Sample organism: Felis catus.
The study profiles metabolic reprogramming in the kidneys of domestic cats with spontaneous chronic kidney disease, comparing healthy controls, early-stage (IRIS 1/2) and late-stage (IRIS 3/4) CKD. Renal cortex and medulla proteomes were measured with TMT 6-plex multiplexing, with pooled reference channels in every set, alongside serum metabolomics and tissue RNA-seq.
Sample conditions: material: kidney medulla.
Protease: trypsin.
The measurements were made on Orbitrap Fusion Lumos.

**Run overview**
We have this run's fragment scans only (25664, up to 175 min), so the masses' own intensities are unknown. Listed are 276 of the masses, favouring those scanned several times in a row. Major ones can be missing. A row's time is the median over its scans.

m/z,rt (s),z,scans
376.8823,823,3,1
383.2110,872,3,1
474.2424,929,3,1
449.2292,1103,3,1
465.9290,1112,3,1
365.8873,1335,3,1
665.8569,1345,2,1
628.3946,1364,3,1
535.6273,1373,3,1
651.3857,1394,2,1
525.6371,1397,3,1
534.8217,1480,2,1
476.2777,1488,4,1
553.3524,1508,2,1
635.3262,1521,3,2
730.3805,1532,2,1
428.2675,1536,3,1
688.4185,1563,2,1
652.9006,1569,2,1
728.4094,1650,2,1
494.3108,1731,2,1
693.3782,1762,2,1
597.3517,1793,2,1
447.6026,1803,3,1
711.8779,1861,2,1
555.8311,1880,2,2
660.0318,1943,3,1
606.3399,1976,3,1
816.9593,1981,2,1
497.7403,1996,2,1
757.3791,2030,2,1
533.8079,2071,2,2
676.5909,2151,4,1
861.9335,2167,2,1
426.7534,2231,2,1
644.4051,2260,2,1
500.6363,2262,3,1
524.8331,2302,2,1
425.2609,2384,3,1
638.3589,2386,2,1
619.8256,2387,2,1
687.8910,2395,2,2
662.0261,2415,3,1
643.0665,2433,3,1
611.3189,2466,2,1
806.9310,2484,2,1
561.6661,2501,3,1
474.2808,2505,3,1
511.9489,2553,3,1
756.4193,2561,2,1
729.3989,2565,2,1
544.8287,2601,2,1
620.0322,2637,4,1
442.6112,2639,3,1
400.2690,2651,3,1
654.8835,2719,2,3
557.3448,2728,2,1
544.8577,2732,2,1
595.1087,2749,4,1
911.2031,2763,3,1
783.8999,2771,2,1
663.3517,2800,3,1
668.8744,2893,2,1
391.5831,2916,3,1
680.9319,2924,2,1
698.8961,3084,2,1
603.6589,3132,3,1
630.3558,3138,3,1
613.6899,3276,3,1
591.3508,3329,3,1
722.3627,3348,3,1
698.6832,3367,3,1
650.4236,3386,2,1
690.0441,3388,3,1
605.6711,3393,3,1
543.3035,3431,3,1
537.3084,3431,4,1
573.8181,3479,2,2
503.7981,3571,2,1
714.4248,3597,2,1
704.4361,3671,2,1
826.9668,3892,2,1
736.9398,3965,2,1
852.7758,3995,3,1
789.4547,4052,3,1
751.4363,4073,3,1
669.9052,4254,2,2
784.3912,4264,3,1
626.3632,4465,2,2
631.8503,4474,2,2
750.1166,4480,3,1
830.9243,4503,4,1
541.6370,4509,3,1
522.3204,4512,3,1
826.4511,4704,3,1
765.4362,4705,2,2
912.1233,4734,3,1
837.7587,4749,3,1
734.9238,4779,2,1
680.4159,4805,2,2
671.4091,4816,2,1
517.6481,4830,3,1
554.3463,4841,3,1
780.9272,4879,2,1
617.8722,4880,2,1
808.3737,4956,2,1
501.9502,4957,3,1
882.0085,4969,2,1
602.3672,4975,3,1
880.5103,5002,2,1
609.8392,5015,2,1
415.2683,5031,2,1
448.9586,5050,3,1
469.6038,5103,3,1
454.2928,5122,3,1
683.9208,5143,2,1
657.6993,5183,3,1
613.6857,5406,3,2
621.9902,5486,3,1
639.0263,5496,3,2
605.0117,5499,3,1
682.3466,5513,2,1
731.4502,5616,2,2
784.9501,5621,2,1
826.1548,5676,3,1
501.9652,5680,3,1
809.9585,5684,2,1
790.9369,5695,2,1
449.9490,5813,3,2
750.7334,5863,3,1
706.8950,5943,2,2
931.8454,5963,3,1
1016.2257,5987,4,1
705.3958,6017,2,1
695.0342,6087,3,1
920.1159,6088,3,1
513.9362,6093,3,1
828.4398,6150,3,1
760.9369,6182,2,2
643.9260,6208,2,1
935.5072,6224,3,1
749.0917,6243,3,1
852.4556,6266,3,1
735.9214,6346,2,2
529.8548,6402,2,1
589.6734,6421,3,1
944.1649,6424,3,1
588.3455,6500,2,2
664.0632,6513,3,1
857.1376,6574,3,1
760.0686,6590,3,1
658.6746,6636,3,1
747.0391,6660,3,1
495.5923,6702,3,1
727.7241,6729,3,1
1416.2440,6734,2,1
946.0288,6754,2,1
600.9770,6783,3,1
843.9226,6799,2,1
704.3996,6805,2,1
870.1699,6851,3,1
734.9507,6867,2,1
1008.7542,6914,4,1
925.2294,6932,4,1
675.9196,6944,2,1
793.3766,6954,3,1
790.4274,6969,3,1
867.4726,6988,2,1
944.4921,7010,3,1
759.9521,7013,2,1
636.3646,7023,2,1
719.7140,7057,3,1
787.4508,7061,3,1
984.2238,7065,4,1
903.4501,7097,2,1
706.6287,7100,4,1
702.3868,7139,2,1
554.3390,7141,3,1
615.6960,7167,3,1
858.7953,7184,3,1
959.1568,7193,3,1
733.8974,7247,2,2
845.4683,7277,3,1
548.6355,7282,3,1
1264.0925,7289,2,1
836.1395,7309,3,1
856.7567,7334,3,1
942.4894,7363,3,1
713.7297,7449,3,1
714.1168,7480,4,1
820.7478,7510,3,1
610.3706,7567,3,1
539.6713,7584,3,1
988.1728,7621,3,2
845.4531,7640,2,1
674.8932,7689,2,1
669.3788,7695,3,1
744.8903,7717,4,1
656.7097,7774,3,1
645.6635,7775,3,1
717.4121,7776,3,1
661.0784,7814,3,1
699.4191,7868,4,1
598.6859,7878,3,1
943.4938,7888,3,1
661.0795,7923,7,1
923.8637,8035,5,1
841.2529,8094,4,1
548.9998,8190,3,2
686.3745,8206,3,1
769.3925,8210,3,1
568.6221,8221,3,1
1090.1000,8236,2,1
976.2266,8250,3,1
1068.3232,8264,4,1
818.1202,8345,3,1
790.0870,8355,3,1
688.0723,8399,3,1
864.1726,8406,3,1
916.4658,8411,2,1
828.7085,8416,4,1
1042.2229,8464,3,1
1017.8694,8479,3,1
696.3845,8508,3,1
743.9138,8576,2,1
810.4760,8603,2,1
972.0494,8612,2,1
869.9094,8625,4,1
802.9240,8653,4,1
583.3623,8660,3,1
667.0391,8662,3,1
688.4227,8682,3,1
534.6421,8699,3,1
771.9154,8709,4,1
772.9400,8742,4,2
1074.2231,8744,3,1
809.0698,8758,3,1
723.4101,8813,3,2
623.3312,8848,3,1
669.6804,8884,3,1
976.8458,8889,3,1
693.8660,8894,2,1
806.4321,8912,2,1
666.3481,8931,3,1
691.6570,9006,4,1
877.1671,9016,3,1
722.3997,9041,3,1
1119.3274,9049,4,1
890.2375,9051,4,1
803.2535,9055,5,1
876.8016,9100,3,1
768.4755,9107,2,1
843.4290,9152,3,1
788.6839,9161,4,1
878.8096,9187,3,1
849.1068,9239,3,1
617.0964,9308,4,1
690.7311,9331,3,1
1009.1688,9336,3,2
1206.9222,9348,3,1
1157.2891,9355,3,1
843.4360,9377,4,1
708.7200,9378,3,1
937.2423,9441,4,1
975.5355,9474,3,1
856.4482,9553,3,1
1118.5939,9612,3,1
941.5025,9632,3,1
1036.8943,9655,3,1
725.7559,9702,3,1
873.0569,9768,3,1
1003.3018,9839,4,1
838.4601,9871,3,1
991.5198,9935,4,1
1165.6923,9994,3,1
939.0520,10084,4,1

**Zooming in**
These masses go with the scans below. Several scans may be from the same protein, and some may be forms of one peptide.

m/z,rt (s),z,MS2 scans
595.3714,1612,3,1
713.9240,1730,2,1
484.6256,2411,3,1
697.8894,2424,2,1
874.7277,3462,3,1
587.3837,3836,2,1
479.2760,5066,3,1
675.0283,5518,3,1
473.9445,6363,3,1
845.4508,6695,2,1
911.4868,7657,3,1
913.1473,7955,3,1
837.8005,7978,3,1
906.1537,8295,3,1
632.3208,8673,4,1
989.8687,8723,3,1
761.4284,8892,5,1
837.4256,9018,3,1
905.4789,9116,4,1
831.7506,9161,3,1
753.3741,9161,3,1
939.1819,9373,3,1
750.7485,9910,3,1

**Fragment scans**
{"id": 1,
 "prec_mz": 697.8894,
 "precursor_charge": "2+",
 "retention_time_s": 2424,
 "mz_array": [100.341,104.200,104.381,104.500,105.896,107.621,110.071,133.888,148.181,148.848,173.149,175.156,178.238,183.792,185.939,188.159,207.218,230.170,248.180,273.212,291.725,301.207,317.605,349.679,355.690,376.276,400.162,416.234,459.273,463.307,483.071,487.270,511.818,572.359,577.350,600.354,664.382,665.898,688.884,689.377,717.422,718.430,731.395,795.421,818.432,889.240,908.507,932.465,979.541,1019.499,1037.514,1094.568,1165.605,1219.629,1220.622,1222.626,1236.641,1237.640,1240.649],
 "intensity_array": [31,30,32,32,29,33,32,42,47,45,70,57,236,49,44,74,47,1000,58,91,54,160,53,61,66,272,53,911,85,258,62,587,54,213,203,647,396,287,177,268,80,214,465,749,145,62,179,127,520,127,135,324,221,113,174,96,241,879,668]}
Assignment: [TMT6plex]-ADAIMSNSK[TMT6plex] (99%)
Source protein: a variant or close relative of Hemoglobin subunit beta-A/B (HBB, P07412)
Fragment ions: 230.170 -> tag ion, 273.212 -> a_1, 301.207 -> b_1, 376.276 -> y_1, 416.234 -> b_2, 459.273 -> a_3, 463.307 -> y_2, 487.270 -> b_3, 572.359 -> a_4, 577.350 -> y_3, 600.354 -> b_4, 664.382 -> y_4, 688.884 -> precursor-H2O^2+, 689.377 -> precursor-NH3^2+, 731.395 -> b_5, 795.421 -> y_5, 818.432 -> b_6, 908.507 -> y_6, 932.465 -> b_7, 979.541 -> y_7, 1019.499 -> b_8, 1094.568 -> y_8

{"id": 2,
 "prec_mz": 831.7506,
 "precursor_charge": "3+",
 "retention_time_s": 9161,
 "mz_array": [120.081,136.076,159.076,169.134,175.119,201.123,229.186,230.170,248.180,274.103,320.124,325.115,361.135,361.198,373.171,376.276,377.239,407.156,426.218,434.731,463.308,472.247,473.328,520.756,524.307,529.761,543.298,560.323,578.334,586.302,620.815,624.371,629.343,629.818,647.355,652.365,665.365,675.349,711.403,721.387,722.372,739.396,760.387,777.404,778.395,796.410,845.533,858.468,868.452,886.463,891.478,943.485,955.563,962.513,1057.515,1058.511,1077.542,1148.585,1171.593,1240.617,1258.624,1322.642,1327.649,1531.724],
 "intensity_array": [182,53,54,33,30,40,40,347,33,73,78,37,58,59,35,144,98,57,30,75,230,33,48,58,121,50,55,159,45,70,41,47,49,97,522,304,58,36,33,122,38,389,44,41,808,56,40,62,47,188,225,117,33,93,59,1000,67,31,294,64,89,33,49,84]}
Assignment: [TMT6plex]-FFQSFGDLSSADAIMSN[Ammonia-loss]SK[TMT6plex] (75%)
Source protein: a variant or close relative of Hemoglobin subunit beta-A/B (HBB, P07412), if the peptide is right
Fragment ions: 120.081 -> Imm-F, 159.076 -> int. SA, 201.123 -> int. LS, 230.170 -> tag ion, 274.103 -> int. SAD, 320.124 -> int. FGD, 361.135 -> int. SSAD, 373.171 -> int. GDLS, 376.276 -> y_1, 377.239 -> b_1, 407.156 -> int. SFGD, 463.308 -> y_2, 524.307 -> b_2, 543.298 -> y_3-NH3, 560.323 -> y_3, 624.371 -> a_3, 629.343 -> y_4-H2O, 647.355 -> y_4, 652.365 -> b_3, 711.403 -> a_4, 721.387 -> b_4-H2O, 722.372 -> b_4-NH3, 739.396 -> b_4, 760.387 -> y_5-H2O, 778.395 -> y_5, 858.468 -> a_5, 868.452 -> b_5-H2O, 886.463 -> b_5, 891.478 -> y_6, 943.485 -> b_6, 962.513 -> y_7, 1058.511 -> b_7, 1077.542 -> y_8, 1148.585 -> y_9, 1171.593 -> b_8, 1240.617 -> b_9-H2O, 1258.624 -> b_9, 1322.642 -> y_11, 1327.649 -> b_10-H2O, 1531.724 -> b_12

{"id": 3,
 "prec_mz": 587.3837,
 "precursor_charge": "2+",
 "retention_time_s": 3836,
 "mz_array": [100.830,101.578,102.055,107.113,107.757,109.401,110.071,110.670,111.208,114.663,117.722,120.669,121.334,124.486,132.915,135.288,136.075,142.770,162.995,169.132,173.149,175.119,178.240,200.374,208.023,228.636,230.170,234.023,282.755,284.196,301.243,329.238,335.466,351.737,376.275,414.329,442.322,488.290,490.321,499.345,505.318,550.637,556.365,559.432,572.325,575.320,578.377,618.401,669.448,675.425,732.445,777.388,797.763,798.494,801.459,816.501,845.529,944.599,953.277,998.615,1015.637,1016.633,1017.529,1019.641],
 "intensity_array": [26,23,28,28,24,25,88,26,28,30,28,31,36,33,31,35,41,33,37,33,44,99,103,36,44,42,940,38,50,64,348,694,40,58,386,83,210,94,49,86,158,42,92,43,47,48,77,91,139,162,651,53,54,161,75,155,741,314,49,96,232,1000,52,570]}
Assignment: [TMT6plex]-VIGGLEK[TMT6plex] (99%)
Source protein: AAA+ ATPase domain-containing protein (AFG3L2, A0ABI7W9F3)
Fragment ions: 102.055 -> Imm-E, 230.170 -> tag ion, 301.243 -> a_1, 329.238 -> b_1, 376.275 -> y_1, 414.329 -> a_2, 442.322 -> b_2, 488.290 -> y_2-NH3, 499.345 -> b_3, 505.318 -> y_2, 556.365 -> b_4, 578.377 -> precursor-H2O^2+, 618.401 -> y_3, 669.448 -> b_5, 675.425 -> y_4, 732.445 -> y_5, 798.494 -> b_6, 845.529 -> y_6

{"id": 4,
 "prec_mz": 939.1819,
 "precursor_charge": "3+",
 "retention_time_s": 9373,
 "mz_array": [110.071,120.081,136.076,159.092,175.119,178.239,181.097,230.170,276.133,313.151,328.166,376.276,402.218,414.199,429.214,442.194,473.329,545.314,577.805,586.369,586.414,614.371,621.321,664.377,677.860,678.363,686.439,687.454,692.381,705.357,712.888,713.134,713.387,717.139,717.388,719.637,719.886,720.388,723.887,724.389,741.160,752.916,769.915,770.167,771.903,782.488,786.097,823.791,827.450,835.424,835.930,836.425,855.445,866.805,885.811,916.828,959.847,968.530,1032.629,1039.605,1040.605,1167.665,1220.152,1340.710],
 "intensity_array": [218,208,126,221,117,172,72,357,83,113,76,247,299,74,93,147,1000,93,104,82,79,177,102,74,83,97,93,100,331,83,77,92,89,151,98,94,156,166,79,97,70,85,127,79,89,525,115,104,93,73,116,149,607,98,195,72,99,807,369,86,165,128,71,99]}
Assignment: [TMT6plex]-SVEFYLPSQEFQVPTFTIPK[TMT6plex] (90%)
Source protein: Vitellogenin domain-containing protein (APOB, A0ABI7X5H2)
Fragment ions: 120.081 -> Imm-F, 136.076 -> Imm-Y, 230.170 -> tag ion, 313.151 -> int. PSQ, 376.276 -> y_1, 442.194 -> int. PSQE, 473.329 -> y_2, 545.314 -> b_3, 586.414 -> y_3, 687.454 -> y_4, 692.381 -> b_4, 827.450 -> a_5, 855.445 -> b_5, 968.530 -> b_6, 1032.629 -> y_7

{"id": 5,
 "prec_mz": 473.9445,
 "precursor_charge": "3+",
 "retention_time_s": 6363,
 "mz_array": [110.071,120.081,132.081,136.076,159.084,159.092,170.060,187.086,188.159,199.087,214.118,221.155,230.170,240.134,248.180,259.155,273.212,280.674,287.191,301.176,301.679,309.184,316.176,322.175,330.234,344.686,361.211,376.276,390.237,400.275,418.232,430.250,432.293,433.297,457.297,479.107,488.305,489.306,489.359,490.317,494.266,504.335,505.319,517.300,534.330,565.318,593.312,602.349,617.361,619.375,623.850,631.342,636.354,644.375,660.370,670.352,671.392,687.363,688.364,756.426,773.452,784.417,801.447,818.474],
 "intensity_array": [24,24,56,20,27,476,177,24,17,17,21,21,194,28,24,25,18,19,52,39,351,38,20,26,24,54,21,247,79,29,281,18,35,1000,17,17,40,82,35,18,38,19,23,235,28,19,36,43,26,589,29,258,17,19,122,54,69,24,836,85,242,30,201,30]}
Assignment: [TMT6plex]-GMVNGLWGK[TMT6plex] (99%)
Source protein: a variant or close relative of Hemoglobin subunit beta-A/B (HBB, P07412)
Fragment ions: 159.092 -> Imm-W, 214.118 -> int. VN, 230.170 -> tag ion, 287.191 -> b_1, 301.679 -> y_3-NH3^2+, 376.276 -> y_1, 390.237 -> a_2, 418.232 -> b_2, 433.297 -> y_2, 489.306 -> a_3, 517.300 -> b_3, 602.349 -> y_3-NH3, 619.375 -> y_3, 631.342 -> b_4, 660.370 -> a_5, 670.352 -> b_5-H2O, 688.364 -> b_5, 773.452 -> a_6, 784.417 -> b_6-NH3, 801.447 -> b_6

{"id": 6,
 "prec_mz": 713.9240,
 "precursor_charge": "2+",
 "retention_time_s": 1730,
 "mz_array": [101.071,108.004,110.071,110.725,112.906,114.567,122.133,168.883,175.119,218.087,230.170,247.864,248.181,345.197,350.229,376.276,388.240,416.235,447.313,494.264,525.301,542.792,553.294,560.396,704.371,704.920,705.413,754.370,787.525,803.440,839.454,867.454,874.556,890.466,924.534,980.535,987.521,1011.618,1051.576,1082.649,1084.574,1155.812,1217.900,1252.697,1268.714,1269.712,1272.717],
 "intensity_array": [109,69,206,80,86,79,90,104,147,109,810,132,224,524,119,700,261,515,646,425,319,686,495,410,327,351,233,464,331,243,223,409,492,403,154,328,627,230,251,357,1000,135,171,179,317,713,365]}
Assignment: [TMT6plex]-DAHSNLLAK[TMT6plex] (99%)
Source protein: NIPSNAP domain-containing protein (NIPSNAP2, A0ABI7XNY6)
Fragment ions: 110.071 -> Imm-H, 230.170 -> tag ion, 345.197 -> b_1, 376.276 -> y_1, 388.240 -> a_2, 416.235 -> b_2, 447.313 -> y_2, 525.301 -> a_3, 553.294 -> b_3, 560.396 -> y_3, 704.920 -> precursor-H2O^2+, 705.413 -> precursor-NH3^2+, 754.370 -> b_5, 787.525 -> y_5, 839.454 -> a_6, 867.454 -> b_6, 874.556 -> y_6, 980.535 -> b_7, 1011.618 -> y_7, 1051.576 -> b_8, 1082.649 -> y_8

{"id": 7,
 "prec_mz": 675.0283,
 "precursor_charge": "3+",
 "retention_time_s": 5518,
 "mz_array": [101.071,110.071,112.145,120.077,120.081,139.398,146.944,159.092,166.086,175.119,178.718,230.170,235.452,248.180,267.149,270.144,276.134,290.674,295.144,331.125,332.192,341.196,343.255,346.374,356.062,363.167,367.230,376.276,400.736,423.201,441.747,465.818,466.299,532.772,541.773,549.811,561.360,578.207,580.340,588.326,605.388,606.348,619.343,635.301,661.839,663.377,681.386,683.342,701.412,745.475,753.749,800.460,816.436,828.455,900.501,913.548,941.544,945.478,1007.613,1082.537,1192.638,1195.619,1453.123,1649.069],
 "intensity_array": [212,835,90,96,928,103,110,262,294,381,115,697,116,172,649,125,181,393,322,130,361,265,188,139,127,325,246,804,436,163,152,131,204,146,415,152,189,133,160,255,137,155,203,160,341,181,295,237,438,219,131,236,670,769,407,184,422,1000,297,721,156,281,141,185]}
Assignment: [TMT6plex]-HVNTFIHEDIWNIR (99%)
Source protein: Ribonuclease 4 (RNASE4, A0ABI7XWQ2)
Fragment ions: 110.071 -> Imm-H, 120.081 -> Imm-F, 159.092 -> Imm-W, 175.119 -> y_1, 230.170 -> tag ion, 290.674 -> b_3^2+, 332.192 -> b_4-H2O^2+, 341.196 -> b_4^2+, 363.167 -> int. NTF, 367.230 -> b_1, 466.299 -> b_2, 532.772 -> y_8-H2O^2+, 541.773 -> y_8^2+, 580.340 -> b_3, 588.326 -> y_4, 661.839 -> b_9^2+, 663.377 -> b_4-H2O, 681.386 -> b_4, 701.412 -> y_5, 800.460 -> a_5, 816.436 -> y_6, 828.455 -> b_5, 913.548 -> a_6, 941.544 -> b_6, 945.478 -> y_7, 1082.537 -> y_8, 1195.619 -> y_9

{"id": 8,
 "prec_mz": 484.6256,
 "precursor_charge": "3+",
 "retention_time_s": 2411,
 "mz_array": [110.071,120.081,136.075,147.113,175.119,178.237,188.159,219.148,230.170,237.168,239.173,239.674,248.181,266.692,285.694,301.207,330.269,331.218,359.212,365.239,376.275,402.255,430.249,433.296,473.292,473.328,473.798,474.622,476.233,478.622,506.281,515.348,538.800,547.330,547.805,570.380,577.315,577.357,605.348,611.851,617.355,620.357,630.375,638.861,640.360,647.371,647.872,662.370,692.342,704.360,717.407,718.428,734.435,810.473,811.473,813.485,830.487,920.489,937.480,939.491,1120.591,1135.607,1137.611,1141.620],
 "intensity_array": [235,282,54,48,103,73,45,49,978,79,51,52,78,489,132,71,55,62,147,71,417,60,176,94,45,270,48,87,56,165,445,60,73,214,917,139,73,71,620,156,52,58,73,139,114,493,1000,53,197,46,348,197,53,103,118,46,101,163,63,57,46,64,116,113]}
Assignment: not identified

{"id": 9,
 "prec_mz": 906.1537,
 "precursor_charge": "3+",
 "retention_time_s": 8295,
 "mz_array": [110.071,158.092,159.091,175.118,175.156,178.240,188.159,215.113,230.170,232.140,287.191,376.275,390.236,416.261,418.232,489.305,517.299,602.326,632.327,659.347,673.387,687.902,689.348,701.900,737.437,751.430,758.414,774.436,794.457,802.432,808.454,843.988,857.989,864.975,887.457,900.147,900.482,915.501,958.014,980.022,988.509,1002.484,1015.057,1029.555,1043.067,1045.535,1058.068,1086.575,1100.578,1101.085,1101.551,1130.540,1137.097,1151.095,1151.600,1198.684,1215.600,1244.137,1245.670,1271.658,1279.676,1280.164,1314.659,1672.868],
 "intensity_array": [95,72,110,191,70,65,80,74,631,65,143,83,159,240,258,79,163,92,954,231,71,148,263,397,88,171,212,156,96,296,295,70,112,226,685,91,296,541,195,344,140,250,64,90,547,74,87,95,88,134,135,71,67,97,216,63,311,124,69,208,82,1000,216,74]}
Against scan 5, this peptide measures about 1296.63 Da heavier. The peaks in common include scan 5's b_1, b_2 and b_3.
Assignment: [TMT6plex]-GMVN[Deamidated]GLWGK[TMT6plex]VNVDEVGGEALGR (99%)
Source protein: a variant or close relative of Hemoglobin subunit beta-A/B (HBB, P07412)
Fragment ions: 158.092 -> y_1-NH3, 159.091 -> Imm-W, 175.118 -> y_1, 215.113 -> y_2-NH3, 230.170 -> tag ion, 232.140 -> y_2, 287.191 -> b_1, 390.236 -> a_2, 416.261 -> y_4, 418.232 -> b_2, 489.305 -> a_3, 517.299 -> b_3, 602.326 -> y_6, 632.327 -> b_4, 659.347 -> y_7, 689.348 -> b_5, 701.900 -> b_9^2+, 751.430 -> b_10^2+, 758.414 -> y_8, 774.436 -> a_6, 802.432 -> b_6, 808.454 -> b_11^2+, 857.989 -> b_12^2+, 864.975 -> y_15^2+, 887.457 -> y_9, 900.147 -> precursor-H2O^3+, 900.482 -> precursor-NH3^3+, 915.501 -> b_13^2+, 958.014 -> y_16^2+, 980.022 -> b_14^2+, 988.509 -> b_7, 1002.484 -> y_10, 1029.555 -> b_15^2+, 1043.067 -> y_18^2+, 1045.535 -> b_8, 1058.068 -> b_16^2+, 1086.575 -> b_17^2+, 1100.578 -> y_19^2+, 1101.085 -> y_19^2+ M+1, 1101.551 -> y_11, 1151.095 -> b_18^2+, 1151.600 -> b_18^2+ M+1, 1215.600 -> y_12, 1314.659 -> y_13

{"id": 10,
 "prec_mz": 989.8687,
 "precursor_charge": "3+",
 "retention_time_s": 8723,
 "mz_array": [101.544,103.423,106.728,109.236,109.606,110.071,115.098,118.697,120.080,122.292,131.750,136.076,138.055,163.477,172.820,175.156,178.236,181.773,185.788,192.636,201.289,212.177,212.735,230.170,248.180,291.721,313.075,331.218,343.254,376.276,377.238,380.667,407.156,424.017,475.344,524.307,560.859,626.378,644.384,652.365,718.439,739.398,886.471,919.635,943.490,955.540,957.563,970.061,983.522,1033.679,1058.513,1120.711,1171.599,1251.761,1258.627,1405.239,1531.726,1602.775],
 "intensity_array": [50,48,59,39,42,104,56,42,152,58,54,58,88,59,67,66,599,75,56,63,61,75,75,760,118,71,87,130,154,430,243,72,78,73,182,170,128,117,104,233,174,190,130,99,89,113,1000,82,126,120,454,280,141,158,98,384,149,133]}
Assignment: [TMT6plex]-FFQSFGDLSSADAIMSNSK[TMT6plex]VK[TMT6plex] picked at isotope +1 (99%)
Source protein: a variant or close relative of Hemoglobin subunit beta-A/B (HBB, P07412)
Fragment ions: 120.080 -> Imm-F, 230.170 -> tag ion, 376.276 -> y_1, 377.238 -> b_1, 407.156 -> int. SFGD, 475.344 -> y_2, 524.307 -> b_2, 560.859 -> y_6^2+, 626.378 -> y_7^2+, 652.365 -> b_3, 718.439 -> y_9^2+, 739.398 -> b_4, 886.471 -> b_5, 919.635 -> y_4, 943.490 -> b_6, 1033.679 -> y_5, 1058.513 -> b_7, 1120.711 -> y_6, 1171.599 -> b_8, 1251.761 -> y_7, 1258.627 -> b_9, 1531.726 -> b_12, 1602.775 -> b_13

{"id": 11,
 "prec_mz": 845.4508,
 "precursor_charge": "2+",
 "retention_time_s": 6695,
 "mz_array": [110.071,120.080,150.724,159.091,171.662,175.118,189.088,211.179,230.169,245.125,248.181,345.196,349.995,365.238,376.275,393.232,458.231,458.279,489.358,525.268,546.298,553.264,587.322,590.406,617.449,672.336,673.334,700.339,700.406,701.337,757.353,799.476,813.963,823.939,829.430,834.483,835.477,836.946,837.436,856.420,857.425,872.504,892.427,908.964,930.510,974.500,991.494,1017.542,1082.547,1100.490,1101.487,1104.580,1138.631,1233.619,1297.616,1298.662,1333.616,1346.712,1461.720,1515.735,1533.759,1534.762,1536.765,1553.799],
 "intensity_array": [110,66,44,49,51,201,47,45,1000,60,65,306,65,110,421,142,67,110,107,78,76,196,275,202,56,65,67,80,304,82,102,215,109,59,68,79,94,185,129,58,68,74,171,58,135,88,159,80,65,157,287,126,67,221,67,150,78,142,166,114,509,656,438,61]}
Assignment: [TMT6plex]-YC[Carbamidomethyl]FGVEDTLK[TMT6plex] (99%)
Source protein: Eukaryotic peptide chain release factor subunit 1 (ETF1, A0ABI7ZB58)
Fragment ions: 120.080 -> Imm-F, 230.169 -> tag ion, 365.238 -> a_1, 376.275 -> y_1, 393.232 -> b_1, 489.358 -> y_2, 525.268 -> a_2, 553.264 -> b_2, 590.406 -> y_3, 672.336 -> a_3, 757.353 -> b_4, 834.483 -> y_5, 856.420 -> b_5, 1100.490 -> b_7

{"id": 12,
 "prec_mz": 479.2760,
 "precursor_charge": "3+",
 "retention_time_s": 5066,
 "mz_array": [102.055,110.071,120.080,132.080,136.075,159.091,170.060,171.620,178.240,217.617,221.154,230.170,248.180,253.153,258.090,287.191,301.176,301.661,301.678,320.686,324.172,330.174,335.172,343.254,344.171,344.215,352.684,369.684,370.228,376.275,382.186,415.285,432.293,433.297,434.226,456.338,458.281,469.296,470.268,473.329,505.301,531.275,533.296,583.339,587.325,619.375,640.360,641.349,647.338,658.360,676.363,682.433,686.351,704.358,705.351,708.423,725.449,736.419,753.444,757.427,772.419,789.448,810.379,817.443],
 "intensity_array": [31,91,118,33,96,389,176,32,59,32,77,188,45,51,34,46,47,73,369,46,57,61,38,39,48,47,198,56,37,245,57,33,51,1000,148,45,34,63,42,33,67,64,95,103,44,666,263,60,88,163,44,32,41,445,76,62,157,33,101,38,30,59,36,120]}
Against scan 5, the neutral mass is about 15.99 Da heavier. The peaks in common include that scan's b_1, y_1, y_2 and y_3. Shifted by that mass: scan 5's b_2 to 434.226, b_3 to 533.296, b_4 to 647.338, b_5 to 704.358, b_6 to 817.443.
Assignment: [TMT6plex]-GM[Oxidation]VNGLWGK[TMT6plex] (99%)
Source protein: a variant or close relative of Hemoglobin subunit beta-A/B (HBB, P07412)
Fragment ions: 159.091 -> Imm-W, 230.170 -> tag ion, 287.191 -> b_1, 301.678 -> y_3-NH3^2+, 370.228 -> b_2-CH4SO, 376.275 -> y_1, 415.285 -> y_2-H2O, 433.297 -> y_2, 434.226 -> b_2, 469.296 -> b_3-CH4SO, 505.301 -> a_3, 533.296 -> b_3, 583.339 -> b_4-CH4SO, 619.375 -> y_3, 640.360 -> b_5-CH4SO, 647.338 -> b_4, 676.363 -> a_5, 686.351 -> b_5-H2O, 704.358 -> b_5, 753.444 -> b_6-CH4SO, 789.448 -> a_6, 817.443 -> b_6

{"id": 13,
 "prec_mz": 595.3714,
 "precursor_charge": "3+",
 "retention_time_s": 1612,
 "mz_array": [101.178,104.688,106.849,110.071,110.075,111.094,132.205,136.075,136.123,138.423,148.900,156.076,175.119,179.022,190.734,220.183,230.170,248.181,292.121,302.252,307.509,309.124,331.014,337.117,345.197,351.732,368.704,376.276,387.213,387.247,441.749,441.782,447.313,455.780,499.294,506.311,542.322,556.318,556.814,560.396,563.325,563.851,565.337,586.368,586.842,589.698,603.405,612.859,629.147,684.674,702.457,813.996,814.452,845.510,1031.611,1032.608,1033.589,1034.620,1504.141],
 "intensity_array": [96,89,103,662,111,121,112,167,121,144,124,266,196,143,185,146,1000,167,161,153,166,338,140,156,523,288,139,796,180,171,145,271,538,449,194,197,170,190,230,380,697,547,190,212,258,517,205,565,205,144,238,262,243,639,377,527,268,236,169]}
Compared with scan 6, this peptide measures about 357.26 Da heavier. The peaks in common include that scan's y_1, y_2 and y_3. Moved by the same mass: that scan's b_1 to 702.457 (b_2 here).
Assignment: [TMT6plex]-K[TMT6plex]DAHSNLLAK[TMT6plex] (98%)
Source protein: NIPSNAP domain-containing protein (NIPSNAP2, A0ABI7XNY6)
Fragment ions: 110.071 -> Imm-H, 230.170 -> tag ion, 351.732 -> b_2^2+, 376.276 -> y_1, 387.247 -> b_3^2+, 447.313 -> y_2, 455.780 -> b_4^2+, 499.294 -> b_5^2+, 506.311 -> y_7^2+, 556.318 -> b_6^2+, 560.396 -> y_3, 589.698 -> precursor-NH3^3+, 612.859 -> b_7^2+, 702.457 -> b_2

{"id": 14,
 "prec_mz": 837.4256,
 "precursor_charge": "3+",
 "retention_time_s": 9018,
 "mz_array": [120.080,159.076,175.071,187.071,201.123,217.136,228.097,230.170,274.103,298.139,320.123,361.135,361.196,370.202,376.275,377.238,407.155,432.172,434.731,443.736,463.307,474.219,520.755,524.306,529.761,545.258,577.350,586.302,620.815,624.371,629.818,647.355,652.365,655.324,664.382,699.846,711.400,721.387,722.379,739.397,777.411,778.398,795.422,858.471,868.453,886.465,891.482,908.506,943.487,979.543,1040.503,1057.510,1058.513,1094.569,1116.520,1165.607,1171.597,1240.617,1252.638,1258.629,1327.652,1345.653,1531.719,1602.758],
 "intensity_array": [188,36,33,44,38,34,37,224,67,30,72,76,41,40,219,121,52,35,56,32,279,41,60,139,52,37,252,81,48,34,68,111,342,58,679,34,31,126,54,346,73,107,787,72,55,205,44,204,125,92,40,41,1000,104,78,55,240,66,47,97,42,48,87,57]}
Compared with scan 1, this peptide measures about 1115.49 Da heavier. The peaks in common include scan 1's y_1, y_2, y_3, y_4, y_5, y_6, y_7 and y_8. Moved by the same mass: that scan's b_2 to 1531.719 (b_12 here), b_3 to 1602.758 (b_13 here).
Assignment: [TMT6plex]-FFQSFGDLSSADAIMSNSK[TMT6plex] (99%)
Source protein: a variant or close relative of Hemoglobin subunit beta-A/B (HBB, P07412)
Fragment ions: 120.080 -> Imm-F, 159.076 -> int. SA, 175.071 -> int. SS, 187.071 -> int. AD, 201.123 -> int. LS, 230.170 -> tag ion, 274.103 -> int. SAD, 320.123 -> int. FGD, 361.135 -> int. SSAD, 376.275 -> y_1, 377.238 -> b_1, 407.155 -> int. SFGD, 463.307 -> y_2, 524.306 -> b_2, 577.350 -> y_3, 624.371 -> a_3, 647.355 -> y_4-NH3, 652.365 -> b_3, 664.382 -> y_4, 711.400 -> a_4, 721.387 -> b_4-H2O, 739.397 -> b_4, 777.411 -> y_5-H2O, 778.398 -> y_5-NH3, 795.422 -> y_5, 858.471 -> a_5, 868.453 -> b_5-H2O, 886.465 -> b_5, 891.482 -> y_6-NH3, 908.506 -> y_6, 943.487 -> b_6, 979.543 -> y_7, 1040.503 -> b_7-H2O, 1058.513 -> b_7, 1094.569 -> y_8, 1165.607 -> y_9, 1171.597 -> b_8, 1240.617 -> b_9-H2O, 1252.638 -> y_10, 1258.629 -> b_9, 1327.652 -> b_10-H2O, 1345.653 -> b_10, 1531.719 -> b_12, 1602.758 -> b_13

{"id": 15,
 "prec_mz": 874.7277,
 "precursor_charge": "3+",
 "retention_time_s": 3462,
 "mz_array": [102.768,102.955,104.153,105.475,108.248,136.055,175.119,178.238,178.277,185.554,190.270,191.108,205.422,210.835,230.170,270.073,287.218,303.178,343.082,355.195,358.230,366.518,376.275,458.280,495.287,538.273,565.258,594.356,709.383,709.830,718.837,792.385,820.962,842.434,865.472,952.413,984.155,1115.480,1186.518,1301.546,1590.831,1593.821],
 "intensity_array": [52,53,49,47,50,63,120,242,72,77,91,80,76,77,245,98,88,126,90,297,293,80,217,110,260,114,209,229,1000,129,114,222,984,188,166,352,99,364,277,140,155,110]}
Assignment: [TMT6plex]-QHVDPEGTGGNDAYC[Carbamidomethyl]NLMMQR (99%)
Source protein: Ribonuclease 4 (RNASE4, A0ABI7XWQ2)
Fragment ions: 175.119 -> y_1, 230.170 -> tag ion, 303.178 -> y_2, 355.195 -> b_4^2+, 358.230 -> b_1, 495.287 -> b_2, 538.273 -> b_8-H2O^2+, 565.258 -> y_4, 594.356 -> b_3, 709.383 -> b_4, 709.830 -> b_12-H2O^2+, 718.837 -> b_12^2+, 792.385 -> y_6, 952.413 -> y_7, 1115.480 -> y_8, 1186.518 -> y_9, 1301.546 -> y_10

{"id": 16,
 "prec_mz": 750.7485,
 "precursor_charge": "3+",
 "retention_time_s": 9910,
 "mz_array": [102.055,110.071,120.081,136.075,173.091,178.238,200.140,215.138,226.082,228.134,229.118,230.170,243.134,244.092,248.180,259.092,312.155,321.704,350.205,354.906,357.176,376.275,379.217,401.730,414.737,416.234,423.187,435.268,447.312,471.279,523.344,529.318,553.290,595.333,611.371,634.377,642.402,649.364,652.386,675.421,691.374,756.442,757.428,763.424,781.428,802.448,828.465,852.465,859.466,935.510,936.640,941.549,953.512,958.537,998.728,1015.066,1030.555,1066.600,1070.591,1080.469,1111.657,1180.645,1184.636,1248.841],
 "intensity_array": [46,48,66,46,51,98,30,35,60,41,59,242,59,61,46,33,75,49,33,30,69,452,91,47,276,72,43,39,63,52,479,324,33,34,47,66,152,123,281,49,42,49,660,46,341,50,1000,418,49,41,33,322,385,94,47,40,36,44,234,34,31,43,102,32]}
Assignment: [TMT6plex]-DAILDALENLTAEEFK[TMT6plex] (99%)
Source protein: PYD and CARD domain containing (PYCARD, A0ABI7YZT8)
Fragment ions: 102.055 -> Imm-E, 120.081 -> Imm-F, 173.091 -> int. TA, 200.140 -> int. NL-CO, 215.138 -> int. LT, 226.082 -> int. EN-H2O, 228.134 -> int. NL, 229.118 -> int. LD, 230.170 -> tag ion, 243.134 -> int. LE, 244.092 -> int. EN, 259.092 -> int. EE, 357.176 -> int. LEN, 376.275 -> y_1, 416.234 -> b_2, 523.344 -> y_2, 529.318 -> b_3, 634.377 -> y_3-H2O, 642.402 -> b_4, 652.386 -> y_3, 757.428 -> b_5, 763.424 -> y_4-H2O, 781.428 -> y_4, 828.465 -> b_6, 852.465 -> y_5, 935.510 -> y_6-H2O, 941.549 -> b_7, 953.512 -> y_6, 1066.600 -> y_7, 1070.591 -> b_8, 1180.645 -> y_8, 1184.636 -> b_9

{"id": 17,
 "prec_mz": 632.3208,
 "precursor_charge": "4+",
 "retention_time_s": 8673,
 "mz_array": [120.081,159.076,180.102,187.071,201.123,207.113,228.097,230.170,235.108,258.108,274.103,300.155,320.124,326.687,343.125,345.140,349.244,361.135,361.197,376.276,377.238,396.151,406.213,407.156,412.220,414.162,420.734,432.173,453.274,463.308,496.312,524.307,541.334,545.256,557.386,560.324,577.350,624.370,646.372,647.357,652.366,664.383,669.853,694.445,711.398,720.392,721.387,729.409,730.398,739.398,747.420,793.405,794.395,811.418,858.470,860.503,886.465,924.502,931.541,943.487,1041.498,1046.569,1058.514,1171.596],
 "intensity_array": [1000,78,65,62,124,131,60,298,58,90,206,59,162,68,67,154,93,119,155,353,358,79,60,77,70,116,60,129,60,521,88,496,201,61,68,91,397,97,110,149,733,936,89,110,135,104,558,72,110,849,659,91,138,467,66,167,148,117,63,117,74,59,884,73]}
Relative to scan 14, this peptide measures about 16.00 Da heavier. Recurring here: that scan's b_5, b_6, b_7, b_8, y_1, y_2, y_3 and y_4. Shifted by that mass: scan 14's y_5 to 811.418, y_6 to 924.502.
Assignment: [TMT6plex]-FFQSFGDLSSADAIM[Oxidation]SNSK[TMT6plex] (99%)
Source protein: a variant or close relative of Hemoglobin subunit beta-A/B (HBB, P07412)
Fragment ions: 120.081 -> Imm-F, 159.076 -> int. SA, 187.071 -> int. AD, 201.123 -> int. LS, 207.113 -> int. SF-CO, 230.170 -> tag ion, 235.108 -> int. SF, 258.108 -> int. ADA, 274.103 -> int. SAD, 300.155 -> int. DAI, 320.124 -> int. FGD, 345.140 -> int. SADA, 349.244 -> a_1, 361.135 -> int. SSAD, 376.276 -> y_1, 377.238 -> b_1, 406.213 -> y_5^2+, 407.156 -> int. SFGD, 463.308 -> y_2, 496.312 -> a_2, 524.307 -> b_2, 560.324 -> y_3-NH3, 577.350 -> y_3, 624.370 -> a_3, 646.372 -> y_4-H2O, 647.357 -> y_4-NH3, 652.366 -> b_3, 664.383 -> y_4, 711.398 -> a_4, 721.387 -> b_4-H2O, 739.398 -> b_4, 747.420 -> y_5-CH4SO, 793.405 -> y_5-H2O, 794.395 -> y_5-NH3, 811.418 -> y_5, 858.470 -> a_5, 860.503 -> y_6-CH4SO, 886.465 -> b_5, 924.502 -> y_6, 931.541 -> y_7-CH4SO, 943.487 -> b_6, 1046.569 -> y_8-CH4SO, 1058.514 -> b_7, 1171.596 -> b_8

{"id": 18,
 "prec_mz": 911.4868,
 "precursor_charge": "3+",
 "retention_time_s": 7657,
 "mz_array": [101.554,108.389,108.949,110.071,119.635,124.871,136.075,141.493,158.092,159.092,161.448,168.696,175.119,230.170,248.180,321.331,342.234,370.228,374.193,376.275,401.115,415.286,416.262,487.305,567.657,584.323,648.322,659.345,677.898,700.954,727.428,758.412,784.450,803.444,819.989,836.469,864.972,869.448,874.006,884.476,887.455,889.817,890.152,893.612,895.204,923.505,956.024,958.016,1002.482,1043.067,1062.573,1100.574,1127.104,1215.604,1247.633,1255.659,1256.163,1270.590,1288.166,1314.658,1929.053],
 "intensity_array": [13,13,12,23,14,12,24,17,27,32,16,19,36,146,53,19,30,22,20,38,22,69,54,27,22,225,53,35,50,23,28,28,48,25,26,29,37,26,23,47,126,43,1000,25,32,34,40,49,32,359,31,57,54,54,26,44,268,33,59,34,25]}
Compared with scan 9, the neutral mass is about 16.00 Da heavier. The peaks in common include that scan's y_9, y_10, y_12, y_13, y_15^2+, y_16^2+, y_18^2+ and y_19^2+. Moved by the same mass, divided by the ion's charge: scan 9's b_4 to 648.322, b_13^2+ to 923.505.
Assignment: [TMT6plex]-GM[Oxidation]VN[Deamidated]GLWGK[TMT6plex]VNVDEVGGEALGR (99%)
Source protein: a variant or close relative of Hemoglobin subunit beta-A/B (HBB, P07412)
Fragment ions: 158.092 -> y_1-NH3, 159.092 -> Imm-W, 175.119 -> y_1, 230.170 -> tag ion, 370.228 -> b_2-CH4SO, 416.262 -> y_4, 584.323 -> b_4-CH4SO, 648.322 -> b_4, 659.345 -> y_7, 758.412 -> y_8, 836.469 -> y_14^2+, 864.972 -> y_15^2+, 869.448 -> y_9-H2O, 887.455 -> y_9, 890.152 -> precursor-CH4SO^3+, 923.505 -> b_13^2+, 958.016 -> y_16^2+, 1002.482 -> y_10, 1043.067 -> y_18^2+, 1100.574 -> y_19^2+, 1215.604 -> y_12, 1314.658 -> y_13

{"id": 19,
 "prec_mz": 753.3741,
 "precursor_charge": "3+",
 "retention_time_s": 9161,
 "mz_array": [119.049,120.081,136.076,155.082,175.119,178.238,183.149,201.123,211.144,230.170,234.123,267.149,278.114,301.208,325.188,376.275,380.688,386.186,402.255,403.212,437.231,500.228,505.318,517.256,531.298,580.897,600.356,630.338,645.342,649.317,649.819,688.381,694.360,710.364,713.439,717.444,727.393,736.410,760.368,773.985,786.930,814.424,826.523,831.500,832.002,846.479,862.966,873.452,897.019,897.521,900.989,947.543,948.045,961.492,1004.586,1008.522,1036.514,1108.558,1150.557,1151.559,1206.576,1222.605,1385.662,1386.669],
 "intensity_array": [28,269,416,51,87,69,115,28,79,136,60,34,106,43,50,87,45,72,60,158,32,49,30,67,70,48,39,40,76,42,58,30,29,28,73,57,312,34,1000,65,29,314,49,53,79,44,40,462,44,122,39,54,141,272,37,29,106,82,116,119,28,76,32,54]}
Assignment: [TMT6plex]-ATENDIYNFFSPLNPMR (99%)
Source protein: RRM domain-containing protein (HNRNPH2, A0ABI7YA06)
Fragment ions: 120.081 -> Imm-F, 136.076 -> Imm-Y, 175.119 -> y_1, 183.149 -> int. PL-CO, 211.144 -> int. PL, 230.170 -> tag ion, 278.114 -> int. YN, 301.208 -> b_1, 325.188 -> int. PLN, 386.186 -> y_3-NH3, 402.255 -> b_2, 403.212 -> y_3, 500.228 -> y_4-NH3, 517.256 -> y_4, 531.298 -> b_3, 630.338 -> y_5, 645.342 -> b_4, 710.364 -> y_6-NH3, 727.393 -> y_6, 760.368 -> b_5, 814.424 -> y_7, 873.452 -> b_6, 961.492 -> y_8, 1008.522 -> a_7, 1036.514 -> b_7, 1108.558 -> y_9, 1150.557 -> b_8, 1151.559 -> b_8 M+1, 1222.605 -> y_10, 1385.662 -> y_11

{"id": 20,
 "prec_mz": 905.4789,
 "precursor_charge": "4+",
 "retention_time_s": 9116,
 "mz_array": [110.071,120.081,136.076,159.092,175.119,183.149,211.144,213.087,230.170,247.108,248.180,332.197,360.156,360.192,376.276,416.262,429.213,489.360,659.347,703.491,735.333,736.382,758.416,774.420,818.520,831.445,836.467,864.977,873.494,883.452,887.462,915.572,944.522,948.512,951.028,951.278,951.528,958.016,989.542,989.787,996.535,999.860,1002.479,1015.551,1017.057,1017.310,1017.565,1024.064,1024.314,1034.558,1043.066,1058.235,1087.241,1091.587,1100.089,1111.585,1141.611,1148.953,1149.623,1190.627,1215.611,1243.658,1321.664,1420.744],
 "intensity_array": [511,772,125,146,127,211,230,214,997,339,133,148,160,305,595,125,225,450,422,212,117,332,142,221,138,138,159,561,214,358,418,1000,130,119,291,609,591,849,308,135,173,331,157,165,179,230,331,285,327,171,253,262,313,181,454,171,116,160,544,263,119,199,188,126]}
Relative to scan 9, this peptide measures about 902.45 Da heavier. The peaks in common include scan 9's y_4, y_7, y_8, y_9, y_10, y_15^2+, y_16^2+ and y_18^2+.
Assignment: [Acetyl]-GFLSAEEK[TMT6plex]GMVNGLWGK[TMT6plex]VNVDEVGGEALGR (99%)
Source protein: a variant or close relative of Hemoglobin subunit beta-A/B (HBB, P07412)
Fragment ions: 120.081 -> Imm-F, 159.092 -> Imm-W, 175.119 -> y_1, 230.170 -> tag ion, 247.108 -> b_2, 332.197 -> a_3, 360.192 -> b_3, 416.262 -> y_4, 429.213 -> b_4-H2O, 659.347 -> y_7, 758.416 -> y_8, 836.467 -> y_14^2+, 864.977 -> y_15^2+, 887.462 -> y_9, 958.016 -> y_16^2+, 1002.479 -> y_10, 1034.558 -> y_25^3+, 1043.066 -> y_18^2+, 1058.235 -> y_26^3+, 1087.241 -> y_27^3+, 1091.587 -> y_19-NH3^2+, 1100.089 -> y_19^2+, 1149.623 -> y_20^2+, 1190.627 -> b_9, 1243.658 -> y_22^2+, 1321.664 -> b_10, 1420.744 -> b_11

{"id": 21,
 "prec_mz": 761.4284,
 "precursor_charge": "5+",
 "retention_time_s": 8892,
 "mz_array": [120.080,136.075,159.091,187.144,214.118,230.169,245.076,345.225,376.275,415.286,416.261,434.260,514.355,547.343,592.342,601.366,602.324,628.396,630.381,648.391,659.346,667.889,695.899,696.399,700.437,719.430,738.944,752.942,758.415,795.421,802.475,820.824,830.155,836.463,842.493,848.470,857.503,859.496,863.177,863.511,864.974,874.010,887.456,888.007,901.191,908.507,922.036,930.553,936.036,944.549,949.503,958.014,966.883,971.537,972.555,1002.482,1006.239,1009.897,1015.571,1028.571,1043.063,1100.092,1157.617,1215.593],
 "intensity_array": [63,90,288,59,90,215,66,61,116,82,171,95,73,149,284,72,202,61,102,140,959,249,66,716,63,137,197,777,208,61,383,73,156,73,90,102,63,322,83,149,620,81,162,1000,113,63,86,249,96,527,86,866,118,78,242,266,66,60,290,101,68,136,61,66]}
Assignment: [TMT6plex]-GFLTAEEK[TMT6plex]GLVNGLWGK[TMT6plex]VNVDEVGGEALGR picked at isotope +1 (99%)
Source protein: Hemoglobin subunit beta-A/B (HBB, P07412) (or a close relative)
Fragment ions: 120.080 -> Imm-F, 159.091 -> Imm-W, 214.118 -> int. VN, 230.169 -> tag ion, 245.076 -> int. DE, 345.225 -> y_3, 415.286 -> int. K[TMT6plex]G, 416.261 -> y_4, 434.260 -> b_2, 514.355 -> int. GK[TMT6plex]V, 547.343 -> b_3, 601.366 -> int. WGK[TMT6plex], 602.324 -> y_6, 628.396 -> int. GK[TMT6plex]VN, 630.381 -> b_4-H2O, 648.391 -> b_4, 659.346 -> y_7, 667.889 -> b_8^2+, 696.399 -> b_9^2+, 700.437 -> int. WGK[TMT6plex]V, 719.430 -> b_5, 752.942 -> b_10^2+, 758.415 -> y_8, 802.475 -> b_11^2+, 830.155 -> b_17^3+, 836.463 -> y_14^2+, 848.470 -> b_6, 859.496 -> b_12^2+, 863.177 -> b_18^3+, 863.511 -> b_18^3+ M+1, 864.974 -> y_15^2+, 887.456 -> y_9, 888.007 -> b_13^2+, 901.191 -> b_19^3+, 936.036 -> b_14-NH3^2+, 944.549 -> b_14^2+, 949.503 -> y_16-NH3^2+, 958.014 -> y_16^2+, 972.555 -> b_21^3+, 1002.482 -> y_10, 1015.571 -> b_22^3+, 1028.571 -> y_25^3+, 1043.063 -> y_18^2+, 1100.092 -> y_19^2+, 1215.593 -> y_12

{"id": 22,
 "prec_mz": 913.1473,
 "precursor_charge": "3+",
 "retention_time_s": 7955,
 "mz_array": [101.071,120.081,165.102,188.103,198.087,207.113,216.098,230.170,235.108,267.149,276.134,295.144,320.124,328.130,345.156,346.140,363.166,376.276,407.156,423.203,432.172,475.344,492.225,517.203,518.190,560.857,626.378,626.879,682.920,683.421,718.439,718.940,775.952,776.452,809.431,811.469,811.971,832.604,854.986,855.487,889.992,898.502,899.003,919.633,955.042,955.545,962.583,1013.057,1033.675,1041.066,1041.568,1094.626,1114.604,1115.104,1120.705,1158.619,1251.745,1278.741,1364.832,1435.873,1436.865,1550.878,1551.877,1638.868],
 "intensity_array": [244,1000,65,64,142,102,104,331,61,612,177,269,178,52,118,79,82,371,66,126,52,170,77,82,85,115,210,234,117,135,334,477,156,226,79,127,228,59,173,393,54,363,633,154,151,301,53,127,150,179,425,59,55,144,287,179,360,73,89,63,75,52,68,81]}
Assignment: FFQSFGDLSSADAIMSNSK[TMT6plex]VK[TMT6plex] (99%)
Source protein: a variant or close relative of Hemoglobin subunit beta-A/B (HBB, P07412)
Fragment ions: 101.071 -> Imm-Q, 120.081 -> Imm-F, 188.103 -> int. QS-CO, 198.087 -> int. QS-H2O, 207.113 -> int. SF-CO, 216.098 -> int. QS, 230.170 -> tag ion, 235.108 -> int. SF, 267.149 -> a_2, 276.134 -> int. FQ, 295.144 -> b_2, 320.124 -> int. FGD, 345.156 -> int. FQS-H2O, 363.166 -> int. FQS, 376.276 -> y_1, 407.156 -> int. SFGD, 423.203 -> b_3, 475.344 -> y_2, 492.225 -> b_4-H2O, 560.857 -> y_6^2+, 626.378 -> y_7^2+, 626.879 -> y_7^2+ M+1, 682.920 -> y_8^2+, 683.421 -> y_8^2+ M+1, 718.439 -> y_9^2+, 718.940 -> y_9^2+ M+1, 775.952 -> y_10^2+, 776.452 -> y_10^2+ M+1, 811.469 -> y_11^2+, 811.971 -> y_11^2+ M+1, 832.604 -> y_3, 854.986 -> y_12^2+, 889.992 -> y_13-NH3^2+, 898.502 -> y_13^2+, 899.003 -> y_13^2+ M+1, 919.633 -> y_4, 955.042 -> y_14^2+, 955.545 -> y_14^2+ M+1, 1033.675 -> y_5, 1041.066 -> y_16^2+, 1041.568 -> y_16^2+ M+1, 1114.604 -> y_17^2+, 1115.104 -> y_17^2+ M+1, 1120.705 -> y_6, 1251.745 -> y_7, 1364.832 -> y_8, 1435.873 -> y_9, 1436.865 -> y_9 M+1

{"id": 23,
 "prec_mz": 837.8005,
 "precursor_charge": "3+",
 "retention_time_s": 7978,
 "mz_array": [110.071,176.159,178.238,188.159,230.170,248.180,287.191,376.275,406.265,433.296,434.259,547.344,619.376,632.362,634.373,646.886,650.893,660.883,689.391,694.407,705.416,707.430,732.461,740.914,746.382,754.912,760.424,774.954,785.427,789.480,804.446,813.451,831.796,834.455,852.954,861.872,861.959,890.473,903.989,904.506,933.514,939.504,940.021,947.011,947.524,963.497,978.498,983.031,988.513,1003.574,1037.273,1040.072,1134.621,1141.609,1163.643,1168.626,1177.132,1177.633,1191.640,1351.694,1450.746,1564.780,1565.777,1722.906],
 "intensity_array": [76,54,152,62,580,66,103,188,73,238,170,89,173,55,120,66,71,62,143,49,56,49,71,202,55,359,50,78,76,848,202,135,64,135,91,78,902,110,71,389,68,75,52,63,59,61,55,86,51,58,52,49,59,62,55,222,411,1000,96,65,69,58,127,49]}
Against scan 5, this peptide measures about 1091.57 Da heavier. Recurring here: scan 5's b_1, y_1, y_2 and y_3. Shifted by that mass: scan 5's b_4 to 1722.906 (b_12 here).
Assignment: [TMT6plex]-GFLSAEEK[TMT6plex]GMVN[Deamidated]GLWGK[TMT6plex] (99%)
Source protein: a variant or close relative of Hemoglobin subunit beta-A/B (HBB, P07412)
Fragment ions: 230.170 -> tag ion, 287.191 -> b_1, 376.275 -> y_1, 406.265 -> a_2, 433.296 -> y_2, 434.259 -> b_2, 547.344 -> b_3, 619.376 -> y_3, 634.373 -> b_4, 660.883 -> b_8^2+, 689.391 -> b_9^2+, 705.416 -> b_5, 732.461 -> y_4, 754.912 -> b_10^2+, 774.954 -> y_10^2+, 789.480 -> y_5, 804.446 -> b_11^2+, 831.796 -> precursor-H2O^3+, 834.455 -> b_6, 852.954 -> b_12-H2O^2+, 861.959 -> b_12^2+, 890.473 -> b_13^2+, 903.989 -> y_12^2+, 904.506 -> y_6, 939.504 -> y_13^2+, 947.011 -> b_14^2+, 963.497 -> b_7, 983.031 -> y_14^2+, 1003.574 -> y_7, 1134.621 -> y_8, 1191.640 -> y_9, 1722.906 -> b_12

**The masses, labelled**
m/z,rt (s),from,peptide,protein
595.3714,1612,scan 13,[TMT6plex]-K[TMT6plex]DAHSNLLAK[TMT6plex],NIPSNAP2
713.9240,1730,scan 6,[TMT6plex]-DAHSNLLAK[TMT6plex],NIPSNAP2
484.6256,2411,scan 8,unassigned,-
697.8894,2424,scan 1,[TMT6plex]-ADAIMSNSK[TMT6plex],a variant or close relative of HBB
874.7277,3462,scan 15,[TMT6plex]-QHVDPEGTGGNDAYC[Carbamidomethyl]NLMMQR,RNASE4
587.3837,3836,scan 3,[TMT6plex]-VIGGLEK[TMT6plex],AFG3L2
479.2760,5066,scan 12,[TMT6plex]-GM[Oxidation]VNGLWGK[TMT6plex],a variant or close relative of HBB
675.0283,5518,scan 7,[TMT6plex]-HVNTFIHEDIWNIR,RNASE4
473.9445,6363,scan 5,[TMT6plex]-GMVNGLWGK[TMT6plex],a variant or close relative of HBB
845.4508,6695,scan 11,[TMT6plex]-YC[Carbamidomethyl]FGVEDTLK[TMT6plex],ETF1
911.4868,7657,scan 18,[TMT6plex]-GM[Oxidation]VN[Deamidated]GLWGK[TMT6plex]VNVDEVGGEALGR,a variant or close relative of HBB
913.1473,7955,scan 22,FFQSFGDLSSADAIMSNSK[TMT6plex]VK[TMT6plex],a variant or close relative of HBB
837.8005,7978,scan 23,[TMT6plex]-GFLSAEEK[TMT6plex]GMVN[Deamidated]GLWGK[TMT6plex],a variant or close relative of HBB
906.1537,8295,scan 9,[TMT6plex]-GMVN[Deamidated]GLWGK[TMT6plex]VNVDEVGGEALGR,a variant or close relative of HBB
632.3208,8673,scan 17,[TMT6plex]-FFQSFGDLSSADAIM[Oxidation]SNSK[TMT6plex],a variant or close relative of HBB
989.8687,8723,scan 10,[TMT6plex]-FFQSFGDLSSADAIMSNSK[TMT6plex]VK[TMT6plex] picked at isotope +1,a variant or close relative of HBB
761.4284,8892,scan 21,[TMT6plex]-GFLTAEEK[TMT6plex]GLVNGLWGK[TMT6plex]VNVDEVGGEALGR picked at isotope +1,HBB (or a close relative)
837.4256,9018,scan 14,[TMT6plex]-FFQSFGDLSSADAIMSNSK[TMT6plex],a variant or close relative of HBB
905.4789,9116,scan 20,[Acetyl]-GFLSAEEK[TMT6plex]GMVNGLWGK[TMT6plex]VNVDEVGGEALGR,a variant or close relative of HBB
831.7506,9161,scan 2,[TMT6plex]-FFQSFGDLSSADAIMSN[Ammonia-loss]SK[TMT6plex] (uncertain),"a variant or close relative of HBB, if the peptide is right"
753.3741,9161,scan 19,[TMT6plex]-ATENDIYNFFSPLNPMR,HNRNPH2
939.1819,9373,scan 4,[TMT6plex]-SVEFYLPSQEFQVPTFTIPK[TMT6plex],APOB
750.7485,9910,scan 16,[TMT6plex]-DAILDALENLTAEEFK[TMT6plex],PYCARD

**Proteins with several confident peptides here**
- Scans 1, 5, 9, 10, 12, 14, 17, 18, 20, 21, 22 and 23: 8 peptides of Hemoglobin subunit beta-A/B (HBB, P07412) or of its close relatives. Scan 2 may belong here too.
- Scans 6 and 13: 2 peptides of NIPSNAP domain-containing protein (NIPSNAP2, A0ABI7XNY6). These scans cover residues 58-67 of its 286 residues.
- Scans 7 and 15: 2 peptides of Ribonuclease 4 (RNASE4, A0ABI7XWQ2). These scans cover residues 37-57 and 67-80 of its 145 residues.